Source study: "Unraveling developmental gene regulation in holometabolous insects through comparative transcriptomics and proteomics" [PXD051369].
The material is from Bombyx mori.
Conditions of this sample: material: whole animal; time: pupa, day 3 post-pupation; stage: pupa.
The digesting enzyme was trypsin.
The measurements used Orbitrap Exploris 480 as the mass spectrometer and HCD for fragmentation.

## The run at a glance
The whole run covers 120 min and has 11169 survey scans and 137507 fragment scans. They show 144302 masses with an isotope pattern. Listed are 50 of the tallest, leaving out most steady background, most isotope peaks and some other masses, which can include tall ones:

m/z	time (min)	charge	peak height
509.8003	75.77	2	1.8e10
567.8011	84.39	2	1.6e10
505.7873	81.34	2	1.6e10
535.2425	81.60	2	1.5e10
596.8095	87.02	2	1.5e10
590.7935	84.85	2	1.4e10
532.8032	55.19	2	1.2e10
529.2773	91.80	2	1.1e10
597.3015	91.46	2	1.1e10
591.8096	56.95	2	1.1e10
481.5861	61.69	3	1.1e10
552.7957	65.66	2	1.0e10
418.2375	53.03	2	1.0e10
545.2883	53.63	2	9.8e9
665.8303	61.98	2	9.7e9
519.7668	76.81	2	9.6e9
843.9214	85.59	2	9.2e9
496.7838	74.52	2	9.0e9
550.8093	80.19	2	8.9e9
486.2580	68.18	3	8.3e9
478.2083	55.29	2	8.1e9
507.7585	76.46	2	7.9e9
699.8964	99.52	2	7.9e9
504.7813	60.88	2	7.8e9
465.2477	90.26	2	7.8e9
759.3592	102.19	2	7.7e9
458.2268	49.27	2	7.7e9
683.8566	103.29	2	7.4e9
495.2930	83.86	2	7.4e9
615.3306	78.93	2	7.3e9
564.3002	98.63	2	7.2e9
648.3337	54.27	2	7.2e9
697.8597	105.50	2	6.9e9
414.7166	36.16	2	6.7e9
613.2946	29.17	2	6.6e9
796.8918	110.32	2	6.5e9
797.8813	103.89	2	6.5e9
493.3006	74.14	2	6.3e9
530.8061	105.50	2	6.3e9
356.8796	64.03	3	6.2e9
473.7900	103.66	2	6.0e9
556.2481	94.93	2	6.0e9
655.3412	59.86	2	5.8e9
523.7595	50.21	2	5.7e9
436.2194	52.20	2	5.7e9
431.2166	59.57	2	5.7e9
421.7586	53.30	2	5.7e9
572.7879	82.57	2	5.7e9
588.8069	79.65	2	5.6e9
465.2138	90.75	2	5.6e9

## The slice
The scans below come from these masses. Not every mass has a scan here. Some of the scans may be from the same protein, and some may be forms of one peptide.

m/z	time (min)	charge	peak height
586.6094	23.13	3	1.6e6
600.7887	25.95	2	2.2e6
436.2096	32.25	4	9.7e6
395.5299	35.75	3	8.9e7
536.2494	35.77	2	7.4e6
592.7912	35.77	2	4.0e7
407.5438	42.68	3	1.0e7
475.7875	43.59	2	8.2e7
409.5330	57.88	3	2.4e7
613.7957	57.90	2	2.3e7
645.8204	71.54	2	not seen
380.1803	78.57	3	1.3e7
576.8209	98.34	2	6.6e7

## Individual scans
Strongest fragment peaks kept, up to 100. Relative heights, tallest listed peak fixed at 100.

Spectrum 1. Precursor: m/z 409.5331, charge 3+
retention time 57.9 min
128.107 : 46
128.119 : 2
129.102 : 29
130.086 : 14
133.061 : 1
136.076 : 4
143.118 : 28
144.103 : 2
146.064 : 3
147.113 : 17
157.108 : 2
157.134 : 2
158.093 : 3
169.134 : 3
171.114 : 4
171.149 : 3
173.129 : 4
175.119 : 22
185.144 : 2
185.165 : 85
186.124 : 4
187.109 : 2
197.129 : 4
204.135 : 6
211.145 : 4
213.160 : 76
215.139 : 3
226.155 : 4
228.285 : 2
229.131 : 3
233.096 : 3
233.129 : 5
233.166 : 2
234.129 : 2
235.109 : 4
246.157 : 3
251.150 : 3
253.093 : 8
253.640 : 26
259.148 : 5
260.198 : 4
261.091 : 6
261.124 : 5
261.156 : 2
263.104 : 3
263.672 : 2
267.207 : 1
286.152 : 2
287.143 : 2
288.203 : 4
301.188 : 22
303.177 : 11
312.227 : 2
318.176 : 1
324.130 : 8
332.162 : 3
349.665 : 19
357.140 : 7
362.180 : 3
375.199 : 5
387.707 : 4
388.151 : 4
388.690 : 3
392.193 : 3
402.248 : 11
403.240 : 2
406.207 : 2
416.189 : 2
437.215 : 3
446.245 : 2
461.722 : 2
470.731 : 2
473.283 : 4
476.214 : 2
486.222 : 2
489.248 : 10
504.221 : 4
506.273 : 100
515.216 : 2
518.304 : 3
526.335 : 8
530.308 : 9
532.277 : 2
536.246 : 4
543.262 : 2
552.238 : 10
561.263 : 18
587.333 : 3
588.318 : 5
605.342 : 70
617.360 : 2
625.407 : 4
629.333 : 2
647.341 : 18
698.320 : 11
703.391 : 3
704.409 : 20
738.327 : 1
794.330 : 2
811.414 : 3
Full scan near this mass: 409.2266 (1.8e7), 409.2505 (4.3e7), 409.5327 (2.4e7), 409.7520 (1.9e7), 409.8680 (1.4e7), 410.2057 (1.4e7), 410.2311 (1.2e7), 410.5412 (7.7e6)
Peptide: (ac)-LMELHGEGGGGK
Assignment confidence: 0.90
Fragment matches: a1 at 128.107 | y1-H2O at 129.102 | y1-NH3 at 130.086 | y1 at 147.113 | y2-H2O at 186.124 | y2-NH3 at 187.109 | y2 at 204.135 | a2 at 259.148 | y3 at 261.156 | b2 at 287.143 | y4 at 318.176 | y8^2 at 349.665 | b6^2 at 362.180 | y5 at 375.199 | y9^2 at 406.207 | b3 at 416.189 | y10-H2O^2 at 461.722 | y10^2 at 470.731 | y6-H2O at 486.222 | y11^2 at 536.246 | y7-H2O at 543.262 | y7 at 561.263 | y8 at 698.320 | y9 at 811.414

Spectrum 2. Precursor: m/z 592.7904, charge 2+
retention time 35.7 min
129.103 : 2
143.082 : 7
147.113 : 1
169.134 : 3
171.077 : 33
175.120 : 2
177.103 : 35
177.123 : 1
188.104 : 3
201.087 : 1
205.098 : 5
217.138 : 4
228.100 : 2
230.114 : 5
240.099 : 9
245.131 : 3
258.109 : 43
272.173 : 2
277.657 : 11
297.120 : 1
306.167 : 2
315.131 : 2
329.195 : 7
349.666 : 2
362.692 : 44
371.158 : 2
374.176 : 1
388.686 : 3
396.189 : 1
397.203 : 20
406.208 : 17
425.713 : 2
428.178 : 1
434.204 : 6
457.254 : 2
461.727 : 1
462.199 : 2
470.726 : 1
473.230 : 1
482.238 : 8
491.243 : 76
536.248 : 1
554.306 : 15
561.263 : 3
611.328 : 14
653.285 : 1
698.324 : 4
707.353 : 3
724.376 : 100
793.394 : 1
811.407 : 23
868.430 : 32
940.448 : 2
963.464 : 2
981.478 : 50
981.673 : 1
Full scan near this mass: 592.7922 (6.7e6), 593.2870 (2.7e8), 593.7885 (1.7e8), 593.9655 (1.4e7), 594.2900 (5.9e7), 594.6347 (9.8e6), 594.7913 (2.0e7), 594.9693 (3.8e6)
Against scan 1, the neutral mass is about 42.01 Da lighter. The peaks in common include that scan's y1, y7, y8, y8^2, y9, y9^2, y10^2 and y11^2. Moved by the same mass: that scan's b2 to 245.131, b3 to 374.176.
Peptide: LMELHGEGGGGK
Assignment confidence: 0.90
Fragment matches: y1-H2O at 129.103 | y1 at 147.113 | a2 at 217.138 | b2 at 245.131 | y8^2 at 349.666 | b3 at 374.176 | y9-H2O^2 at 397.203 | y9^2 at 406.208 | b8^2 at 434.204 | y10-H2O^2 at 461.727 | y10^2 at 470.726 | y11^2 at 536.248 | y7 at 561.263 | y8 at 698.324 | y9-H2O at 793.394 | y9 at 811.407 | y10 at 940.448

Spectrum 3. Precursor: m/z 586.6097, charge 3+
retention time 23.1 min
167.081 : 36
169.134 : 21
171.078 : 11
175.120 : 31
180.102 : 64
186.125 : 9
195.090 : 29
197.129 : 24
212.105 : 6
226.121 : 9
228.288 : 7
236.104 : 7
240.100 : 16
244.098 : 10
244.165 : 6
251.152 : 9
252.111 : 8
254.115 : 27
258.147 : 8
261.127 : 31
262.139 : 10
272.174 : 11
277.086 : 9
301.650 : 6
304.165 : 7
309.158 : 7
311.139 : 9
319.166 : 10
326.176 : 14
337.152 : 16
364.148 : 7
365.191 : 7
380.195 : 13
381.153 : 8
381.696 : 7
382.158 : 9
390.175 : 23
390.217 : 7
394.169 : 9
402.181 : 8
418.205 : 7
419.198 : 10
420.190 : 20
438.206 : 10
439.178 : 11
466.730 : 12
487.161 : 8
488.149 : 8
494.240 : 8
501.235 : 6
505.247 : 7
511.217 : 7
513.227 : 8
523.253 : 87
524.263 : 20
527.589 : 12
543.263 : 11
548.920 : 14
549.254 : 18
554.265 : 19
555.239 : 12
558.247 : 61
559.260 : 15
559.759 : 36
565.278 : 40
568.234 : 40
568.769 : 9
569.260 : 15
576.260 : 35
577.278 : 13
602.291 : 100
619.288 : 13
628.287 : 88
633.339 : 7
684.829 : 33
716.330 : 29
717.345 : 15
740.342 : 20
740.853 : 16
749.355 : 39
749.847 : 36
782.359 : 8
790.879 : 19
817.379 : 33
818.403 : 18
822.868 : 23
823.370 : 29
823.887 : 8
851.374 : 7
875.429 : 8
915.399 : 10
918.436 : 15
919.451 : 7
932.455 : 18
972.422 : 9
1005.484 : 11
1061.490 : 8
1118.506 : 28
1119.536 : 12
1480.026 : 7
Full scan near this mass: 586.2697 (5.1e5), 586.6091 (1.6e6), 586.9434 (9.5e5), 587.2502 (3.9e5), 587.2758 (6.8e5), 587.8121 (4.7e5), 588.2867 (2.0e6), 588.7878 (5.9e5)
Peptide: LM(ox)ELHGEGGGGKGEAGDK
Assignment confidence: 0.99
Fragment matches: b2-CH4SO at 197.129 | b2 at 261.127 | y2 at 262.139 | y3 at 319.166 | int. ELH at 380.195 | int. HGEG at 381.153 | b3 at 390.175 | y10^2 at 438.206 | y11^2 at 466.730 | y5-H2O at 501.235 | y6-H2O at 558.247 | y13^2 at 559.759 | precursor-CH4SO^3 at 565.278 | y6 at 576.260 | y14-H2O^2 at 619.288 | y14^2 at 628.287 | b6-CH4SO at 633.339 | y15^2 at 684.829 | b16-NH3^2 at 740.342 | y16^2 at 749.355 | y9 at 818.403 | y17^2 at 822.868 | y17^2+i at 823.370 | y10 at 875.429 | y11-NH3 at 915.399 | y11 at 932.455 | y12 at 1061.490 | y13 at 1118.506

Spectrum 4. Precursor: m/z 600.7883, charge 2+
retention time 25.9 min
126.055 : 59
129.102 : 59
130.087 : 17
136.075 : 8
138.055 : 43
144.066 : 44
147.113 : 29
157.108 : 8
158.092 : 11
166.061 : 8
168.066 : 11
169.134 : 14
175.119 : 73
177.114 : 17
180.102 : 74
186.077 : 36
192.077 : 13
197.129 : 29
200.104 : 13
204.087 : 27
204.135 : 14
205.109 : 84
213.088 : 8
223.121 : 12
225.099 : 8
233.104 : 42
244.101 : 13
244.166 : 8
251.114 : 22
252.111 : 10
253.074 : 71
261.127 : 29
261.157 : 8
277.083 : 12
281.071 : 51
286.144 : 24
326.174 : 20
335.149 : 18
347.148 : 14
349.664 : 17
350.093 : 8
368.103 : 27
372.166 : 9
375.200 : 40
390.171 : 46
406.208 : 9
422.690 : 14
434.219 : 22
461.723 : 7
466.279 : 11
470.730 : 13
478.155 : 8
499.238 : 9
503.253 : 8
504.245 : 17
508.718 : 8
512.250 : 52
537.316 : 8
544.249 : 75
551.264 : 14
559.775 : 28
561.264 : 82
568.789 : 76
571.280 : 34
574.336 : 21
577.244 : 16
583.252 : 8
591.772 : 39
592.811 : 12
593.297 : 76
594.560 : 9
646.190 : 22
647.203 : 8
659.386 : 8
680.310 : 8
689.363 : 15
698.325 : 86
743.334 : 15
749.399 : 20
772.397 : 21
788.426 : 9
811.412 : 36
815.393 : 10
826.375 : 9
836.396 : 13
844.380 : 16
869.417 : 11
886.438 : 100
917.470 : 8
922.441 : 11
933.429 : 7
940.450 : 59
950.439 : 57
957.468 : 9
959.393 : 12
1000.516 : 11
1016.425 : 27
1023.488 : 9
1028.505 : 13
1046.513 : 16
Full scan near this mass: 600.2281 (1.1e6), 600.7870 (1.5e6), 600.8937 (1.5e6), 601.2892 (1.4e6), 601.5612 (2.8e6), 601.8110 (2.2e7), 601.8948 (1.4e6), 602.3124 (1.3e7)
Compared with scan 2, the neutral mass is about 16.00 Da heavier. Shared peaks include scan 2's y1, y7, y8, y8^2, y9, y9^2, y10 and y10^2. Shifted by that mass, divided by the ion's charge: that scan's b2 to 261.127, b3 to 390.171, y11^2 to 544.249.
Peptide: LM(ox)ELHGEGGGGK
Assignment confidence: 0.99
Fragment matches: y1-H2O at 129.102 | y1-NH3 at 130.087 | y1 at 147.113 | b2-CH4SO at 197.129 | y2 at 204.135 | b2 at 261.127 | y3 at 261.157 | b3-CH4SO at 326.174 | y8^2 at 349.664 | b3-H2O at 372.166 | y5 at 375.200 | b3 at 390.171 | y9^2 at 406.208 | y10-H2O^2 at 461.723 | y10^2 at 470.730 | b4 at 503.253 | y6 at 504.245 | y11-CH4SO^2 at 512.250 | y11^2 at 544.249 | y7 at 561.264 | precursor-CH4SO^2 at 568.789 | y8-H2O at 680.310 | y8 at 698.325 | y9 at 811.412 | b7 at 826.375 | y10-H2O at 922.441 | y10 at 940.450 | y11-CH4SO at 1023.488

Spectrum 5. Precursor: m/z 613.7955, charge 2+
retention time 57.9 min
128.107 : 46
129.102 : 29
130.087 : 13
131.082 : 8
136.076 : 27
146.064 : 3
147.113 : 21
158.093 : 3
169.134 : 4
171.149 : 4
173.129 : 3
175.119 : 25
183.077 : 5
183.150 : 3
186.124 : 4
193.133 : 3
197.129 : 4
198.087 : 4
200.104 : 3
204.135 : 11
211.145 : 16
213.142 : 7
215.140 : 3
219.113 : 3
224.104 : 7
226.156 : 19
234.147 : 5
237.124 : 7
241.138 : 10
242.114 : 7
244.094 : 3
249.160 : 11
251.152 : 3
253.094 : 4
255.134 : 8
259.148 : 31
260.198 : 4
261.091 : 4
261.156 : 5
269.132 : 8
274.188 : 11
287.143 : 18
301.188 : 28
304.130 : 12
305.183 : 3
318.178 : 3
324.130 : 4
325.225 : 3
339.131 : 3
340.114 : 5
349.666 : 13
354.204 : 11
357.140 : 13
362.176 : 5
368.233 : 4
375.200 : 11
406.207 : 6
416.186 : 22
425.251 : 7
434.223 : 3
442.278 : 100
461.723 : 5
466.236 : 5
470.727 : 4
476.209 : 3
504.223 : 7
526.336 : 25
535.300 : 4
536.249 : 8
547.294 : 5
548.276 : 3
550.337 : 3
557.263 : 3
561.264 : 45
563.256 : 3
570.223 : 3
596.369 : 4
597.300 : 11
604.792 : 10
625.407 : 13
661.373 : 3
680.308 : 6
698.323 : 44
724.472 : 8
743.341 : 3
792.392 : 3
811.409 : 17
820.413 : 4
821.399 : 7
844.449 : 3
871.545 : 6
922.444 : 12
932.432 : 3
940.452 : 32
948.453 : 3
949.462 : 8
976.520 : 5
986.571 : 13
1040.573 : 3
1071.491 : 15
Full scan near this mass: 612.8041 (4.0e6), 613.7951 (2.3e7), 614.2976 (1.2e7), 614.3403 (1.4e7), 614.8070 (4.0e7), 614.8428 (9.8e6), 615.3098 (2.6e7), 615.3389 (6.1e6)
Same neutral mass as scan 1, in a different charge state and at about the same time. Shared peaks include that scan's y5, y7, y8, y8^2, y9, y9^2, y10^2 and y11^2.
Peptide: (ac)-LMELHGEGGGGK
Assignment confidence: 0.85
Fragment matches: a1 at 128.107 | y1-H2O at 129.102 | y1-NH3 at 130.087 | y1 at 147.113 | y2-H2O at 186.124 | y2 at 204.135 | int. GEG at 244.094 | a2 at 259.148 | y3 at 261.156 | b2-H2O at 269.132 | b2 at 287.143 | y4 at 318.178 | int. HGE at 324.130 | y8^2 at 349.666 | b6^2 at 362.176 | y5 at 375.200 | y9^2 at 406.207 | b3 at 416.186 | y10-H2O^2 at 461.723 | y10^2 at 470.727 | y11^2 at 536.249 | y7 at 561.264 | precursor-H2O^2 at 604.792 | y8-H2O at 680.308 | y8 at 698.323 | y9 at 811.409 | y10-H2O at 922.444 | y10 at 940.452 | y11 at 1071.491

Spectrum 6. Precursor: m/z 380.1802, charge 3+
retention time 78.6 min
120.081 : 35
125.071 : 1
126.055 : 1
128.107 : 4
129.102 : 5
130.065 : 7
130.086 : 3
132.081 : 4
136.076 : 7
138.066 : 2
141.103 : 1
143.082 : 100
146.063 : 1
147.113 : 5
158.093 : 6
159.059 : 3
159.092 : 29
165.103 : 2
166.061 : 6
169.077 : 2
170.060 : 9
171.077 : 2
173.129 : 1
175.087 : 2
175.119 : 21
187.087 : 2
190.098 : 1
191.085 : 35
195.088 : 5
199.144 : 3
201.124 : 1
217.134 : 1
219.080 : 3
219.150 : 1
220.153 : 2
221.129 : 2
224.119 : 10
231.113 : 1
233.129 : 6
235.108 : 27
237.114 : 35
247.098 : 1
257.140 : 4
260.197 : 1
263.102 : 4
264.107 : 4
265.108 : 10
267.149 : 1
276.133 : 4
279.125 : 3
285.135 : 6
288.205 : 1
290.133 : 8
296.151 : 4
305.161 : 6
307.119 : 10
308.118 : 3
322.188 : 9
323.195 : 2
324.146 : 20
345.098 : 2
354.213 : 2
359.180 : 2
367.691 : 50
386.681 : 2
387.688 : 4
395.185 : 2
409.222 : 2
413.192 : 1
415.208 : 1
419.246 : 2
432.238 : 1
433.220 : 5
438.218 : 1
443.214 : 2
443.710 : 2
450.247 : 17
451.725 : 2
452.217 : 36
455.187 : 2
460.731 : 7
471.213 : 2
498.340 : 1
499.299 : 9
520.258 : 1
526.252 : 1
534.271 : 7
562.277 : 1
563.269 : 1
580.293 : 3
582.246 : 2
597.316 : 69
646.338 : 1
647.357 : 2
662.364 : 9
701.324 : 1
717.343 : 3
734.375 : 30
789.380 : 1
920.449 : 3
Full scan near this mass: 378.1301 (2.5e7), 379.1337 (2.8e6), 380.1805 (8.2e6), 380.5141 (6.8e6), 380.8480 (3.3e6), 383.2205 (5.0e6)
Peptide: SMWHFQFR
Assignment confidence: 0.99
Fragment matches: imm. F at 120.081 | y1-NH3 at 158.093 | imm. W at 159.092 | y1 at 175.119 | a2 at 191.085 | b2 at 219.080 | int. HF-CO at 257.140 | int. FQ at 276.133 | int. HF at 285.135 | int. WH-CO at 296.151 | y2-NH3 at 305.161 | y2 at 322.188 | int. WH at 324.146 | y5-NH3^2 at 359.180 | y5^2 at 367.691 | int. HFQ at 413.192 | y3-H2O at 432.238 | y3-NH3 at 433.220 | y3 at 450.247 | y6-NH3^2 at 452.217 | int. MWH at 455.187 | y6^2 at 460.731 | int. WHF at 471.213 | y7^2 at 526.252 | y4-NH3 at 580.293 | y4 at 597.316 | y5-NH3 at 717.343 | y5 at 734.375 | y6 at 920.449

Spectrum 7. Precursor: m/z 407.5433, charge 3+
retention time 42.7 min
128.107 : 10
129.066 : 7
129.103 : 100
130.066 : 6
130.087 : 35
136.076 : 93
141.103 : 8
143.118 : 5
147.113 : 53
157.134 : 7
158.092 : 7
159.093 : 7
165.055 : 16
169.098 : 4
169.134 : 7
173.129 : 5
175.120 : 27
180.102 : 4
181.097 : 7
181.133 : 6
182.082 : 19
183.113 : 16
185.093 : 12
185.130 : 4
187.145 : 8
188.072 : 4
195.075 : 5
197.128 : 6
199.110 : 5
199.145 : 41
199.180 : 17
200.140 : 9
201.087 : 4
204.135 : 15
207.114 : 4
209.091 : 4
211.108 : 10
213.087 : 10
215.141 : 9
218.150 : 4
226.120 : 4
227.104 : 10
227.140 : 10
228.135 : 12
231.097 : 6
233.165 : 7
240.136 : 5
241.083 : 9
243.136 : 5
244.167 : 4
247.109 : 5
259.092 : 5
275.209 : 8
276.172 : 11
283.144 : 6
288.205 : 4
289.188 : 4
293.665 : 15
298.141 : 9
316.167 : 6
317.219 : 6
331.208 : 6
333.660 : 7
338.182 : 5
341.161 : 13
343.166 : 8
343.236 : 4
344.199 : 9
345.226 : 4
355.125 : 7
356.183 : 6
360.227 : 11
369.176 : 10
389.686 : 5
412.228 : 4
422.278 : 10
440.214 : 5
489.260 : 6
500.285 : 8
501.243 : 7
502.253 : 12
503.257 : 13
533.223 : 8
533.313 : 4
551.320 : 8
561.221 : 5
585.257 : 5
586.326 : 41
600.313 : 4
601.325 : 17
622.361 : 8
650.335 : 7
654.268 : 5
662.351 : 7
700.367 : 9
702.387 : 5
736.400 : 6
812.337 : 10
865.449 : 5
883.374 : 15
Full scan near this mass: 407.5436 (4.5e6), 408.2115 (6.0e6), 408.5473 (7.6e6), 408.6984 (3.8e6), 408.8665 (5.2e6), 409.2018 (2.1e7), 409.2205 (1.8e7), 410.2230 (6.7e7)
Peptide: no peptide assigned

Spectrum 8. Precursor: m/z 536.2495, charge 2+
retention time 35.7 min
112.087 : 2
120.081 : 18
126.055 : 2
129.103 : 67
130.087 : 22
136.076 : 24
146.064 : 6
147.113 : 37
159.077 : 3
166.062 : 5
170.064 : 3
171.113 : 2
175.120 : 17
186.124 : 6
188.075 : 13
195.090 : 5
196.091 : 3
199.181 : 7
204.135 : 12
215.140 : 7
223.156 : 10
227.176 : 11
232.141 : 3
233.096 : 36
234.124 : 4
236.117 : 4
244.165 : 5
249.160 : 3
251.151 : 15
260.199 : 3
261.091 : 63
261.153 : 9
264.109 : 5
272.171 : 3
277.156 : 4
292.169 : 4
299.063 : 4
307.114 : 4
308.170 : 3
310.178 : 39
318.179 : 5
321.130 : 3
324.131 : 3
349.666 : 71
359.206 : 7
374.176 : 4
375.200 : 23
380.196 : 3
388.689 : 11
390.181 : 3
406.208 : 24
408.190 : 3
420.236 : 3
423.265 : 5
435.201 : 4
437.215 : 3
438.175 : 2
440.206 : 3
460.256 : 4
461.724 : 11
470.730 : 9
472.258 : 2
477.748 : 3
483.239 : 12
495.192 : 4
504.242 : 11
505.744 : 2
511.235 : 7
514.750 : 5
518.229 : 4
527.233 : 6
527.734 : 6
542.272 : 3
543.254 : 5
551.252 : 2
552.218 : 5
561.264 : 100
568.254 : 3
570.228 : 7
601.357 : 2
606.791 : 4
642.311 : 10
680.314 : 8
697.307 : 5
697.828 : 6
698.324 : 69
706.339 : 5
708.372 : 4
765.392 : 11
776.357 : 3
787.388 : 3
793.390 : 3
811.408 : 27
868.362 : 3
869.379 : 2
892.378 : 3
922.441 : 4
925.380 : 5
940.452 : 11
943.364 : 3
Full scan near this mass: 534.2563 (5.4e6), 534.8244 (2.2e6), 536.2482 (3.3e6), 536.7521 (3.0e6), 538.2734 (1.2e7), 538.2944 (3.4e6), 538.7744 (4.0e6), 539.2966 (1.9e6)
Against scan 2, the neutral mass is about 113.08 Da lighter. The two peak together, so the shorter may have broken off the longer in the ion source. Shared peaks include that scan's y1, y7, y8, y8^2, y9, y9^2, y10 and y10^2. Moved by the same mass: scan 2's b3 to 261.091 (b2 here).
Peptide: MELHGEGGGGK
Assignment confidence: 0.99
Fragment matches: y1-H2O at 129.103 | y1-NH3 at 130.087 | y1 at 147.113 | y2-H2O at 186.124 | int. HG at 195.090 | y2 at 204.135 | int. LH-CO at 223.156 | a2 at 233.096 | int. LH at 251.151 | b2 at 261.091 | y3 at 261.153 | y4 at 318.179 | int. HGE at 324.131 | y8^2 at 349.666 | b3 at 374.176 | y5 at 375.200 | int. ELH at 380.196 | y9^2 at 406.208 | int. ELHG at 437.215 | y10-H2O^2 at 461.724 | y10^2 at 470.730 | a4 at 483.239 | y6 at 504.242 | b4 at 511.235 | precursor-NH3^2 at 527.734 | y7-H2O at 543.254 | y7 at 561.264 | b5 at 568.254 | y8-H2O at 680.314 | y8 at 698.324 | y9-H2O at 793.390 | y9 at 811.408 | b9 at 868.362 | y10-H2O at 922.441 | b10 at 925.380 | y10 at 940.452

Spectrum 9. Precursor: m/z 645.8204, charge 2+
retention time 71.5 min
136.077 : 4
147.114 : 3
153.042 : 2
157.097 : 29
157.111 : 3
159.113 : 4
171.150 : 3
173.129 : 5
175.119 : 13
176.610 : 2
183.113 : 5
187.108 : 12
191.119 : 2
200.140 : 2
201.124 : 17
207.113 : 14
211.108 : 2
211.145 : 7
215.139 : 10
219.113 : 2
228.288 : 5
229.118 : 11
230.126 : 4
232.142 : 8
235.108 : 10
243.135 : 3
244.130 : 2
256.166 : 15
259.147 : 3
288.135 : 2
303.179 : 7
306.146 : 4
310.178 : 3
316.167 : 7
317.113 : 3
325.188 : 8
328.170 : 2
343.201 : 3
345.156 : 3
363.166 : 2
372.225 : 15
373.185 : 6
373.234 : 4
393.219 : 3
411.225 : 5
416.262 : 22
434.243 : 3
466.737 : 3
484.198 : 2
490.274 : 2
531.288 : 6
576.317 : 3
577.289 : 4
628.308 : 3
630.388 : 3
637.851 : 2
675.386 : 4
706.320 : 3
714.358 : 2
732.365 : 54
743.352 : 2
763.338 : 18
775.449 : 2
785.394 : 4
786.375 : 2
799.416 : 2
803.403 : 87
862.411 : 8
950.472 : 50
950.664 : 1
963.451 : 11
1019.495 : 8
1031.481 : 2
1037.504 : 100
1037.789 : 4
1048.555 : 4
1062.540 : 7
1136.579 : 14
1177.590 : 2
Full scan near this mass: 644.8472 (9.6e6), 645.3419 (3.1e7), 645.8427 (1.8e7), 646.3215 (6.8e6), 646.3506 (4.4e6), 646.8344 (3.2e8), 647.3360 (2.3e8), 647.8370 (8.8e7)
Peptide: EVVTVGEWTDR
Assignment confidence: 0.90
Fragment matches: y1 at 175.119 | a2 at 201.124 | b2-H2O at 211.108 | b2 at 229.118 | b3-H2O at 310.178 | y3-H2O at 373.185 | b4-H2O at 411.225 | y5 at 706.320 | b7 at 714.358 | y6 at 763.338 | y7 at 862.411 | y8 at 963.451 | y9 at 1062.540

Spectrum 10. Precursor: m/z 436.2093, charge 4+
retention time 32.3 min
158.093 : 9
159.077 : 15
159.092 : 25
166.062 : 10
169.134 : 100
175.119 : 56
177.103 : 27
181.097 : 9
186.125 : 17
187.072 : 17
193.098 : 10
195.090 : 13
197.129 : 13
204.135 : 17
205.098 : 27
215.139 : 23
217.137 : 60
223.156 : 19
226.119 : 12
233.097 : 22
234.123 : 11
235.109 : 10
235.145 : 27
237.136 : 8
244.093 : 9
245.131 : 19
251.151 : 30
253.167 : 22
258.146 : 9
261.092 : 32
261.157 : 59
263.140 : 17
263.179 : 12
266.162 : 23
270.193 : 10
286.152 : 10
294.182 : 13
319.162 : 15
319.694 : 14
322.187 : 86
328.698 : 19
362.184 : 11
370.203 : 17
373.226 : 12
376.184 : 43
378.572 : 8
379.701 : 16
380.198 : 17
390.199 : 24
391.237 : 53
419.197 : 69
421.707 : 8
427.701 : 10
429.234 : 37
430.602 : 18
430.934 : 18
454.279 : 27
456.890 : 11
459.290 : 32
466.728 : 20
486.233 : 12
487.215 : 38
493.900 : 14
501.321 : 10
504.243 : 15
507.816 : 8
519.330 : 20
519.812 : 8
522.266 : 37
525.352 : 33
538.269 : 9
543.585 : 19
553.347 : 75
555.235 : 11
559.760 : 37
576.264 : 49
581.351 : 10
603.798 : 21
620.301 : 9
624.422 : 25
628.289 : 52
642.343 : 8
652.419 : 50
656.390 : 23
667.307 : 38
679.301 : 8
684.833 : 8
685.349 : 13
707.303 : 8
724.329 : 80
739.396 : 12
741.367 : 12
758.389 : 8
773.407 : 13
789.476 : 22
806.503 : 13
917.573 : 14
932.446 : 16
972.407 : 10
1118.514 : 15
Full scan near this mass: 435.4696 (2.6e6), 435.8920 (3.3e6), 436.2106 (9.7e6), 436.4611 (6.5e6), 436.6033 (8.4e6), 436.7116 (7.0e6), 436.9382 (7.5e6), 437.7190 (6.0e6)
Compared with scan 3, the neutral mass is about 16.00 Da lighter. The peaks in common include scan 3's y3, y6, y11, y11^2, y13, y13^2, y14^2 and y15^2. Moved by the same mass: that scan's b2 to 245.131.
Peptide: LMELHGEGGGGKGEAGDK
Assignment confidence: 0.98
Fragment matches: a2 at 217.137 | b2 at 245.131 | y3 at 319.162 | y4 at 390.199 | y14^3 at 419.197 | y15^3 at 456.890 | y11^2 at 466.728 | y17^3 at 543.585 | y13^2 at 559.760 | y6 at 576.264 | y14^2 at 628.289 | y15^2 at 684.833 | y11 at 932.446 | y13 at 1118.514
Probably mixed in: IRPSVVHKPFK [z=3] - b2 at 270.193 | y2 at 294.182 | y3 at 391.237 | b4 at 454.279 | y4 at 519.330 | b5 at 553.347 | b6 at 652.419 | y5 at 656.390 | b7 at 789.476 | b8 at 917.573

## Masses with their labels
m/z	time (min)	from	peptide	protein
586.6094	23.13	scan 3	LM(ox)ELHGEGGGGKGEAGDK	Small ribosomal subunit protein eS1 (Q64FN2)
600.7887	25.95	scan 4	LM(ox)ELHGEGGGGK	Small ribosomal subunit protein eS1 (Q64FN2)
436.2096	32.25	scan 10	LMELHGEGGGGKGEAGDK	Small ribosomal subunit protein eS1 (Q64FN2)
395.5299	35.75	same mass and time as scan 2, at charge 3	LMELHGEGGGGK	Small ribosomal subunit protein eS1 (Q64FN2)
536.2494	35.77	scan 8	MELHGEGGGGK	Small ribosomal subunit protein eS1 (Q64FN2)
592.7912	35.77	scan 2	LMELHGEGGGGK	Small ribosomal subunit protein eS1 (Q64FN2)
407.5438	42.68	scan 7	unknown	-
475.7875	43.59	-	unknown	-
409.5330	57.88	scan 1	(ac)-LMELHGEGGGGK	Small ribosomal subunit protein eS1 (Q64FN2)
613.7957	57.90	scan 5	(ac)-LMELHGEGGGGK	Small ribosomal subunit protein eS1 (Q64FN2)
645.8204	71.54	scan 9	EVVTVGEWTDR	glucose-6-phosphate 1-epimerase (A0A8R2C811)
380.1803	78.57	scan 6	SMWHFQFR	glucose-6-phosphate 1-epimerase (A0A8R2C811)
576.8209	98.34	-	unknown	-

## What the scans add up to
- Scans 1, 2, 3, 4, 5, 8 and 10: 3 peptides of Small ribosomal subunit protein eS1 (Q64FN2). These scans cover residues 231-248 of its 263 residues.
- Scans 6 and 9: 2 peptides of glucose-6-phosphate 1-epimerase (A0A8R2C811). These scans cover residues 107-114 and 184-194 of its 277 residues.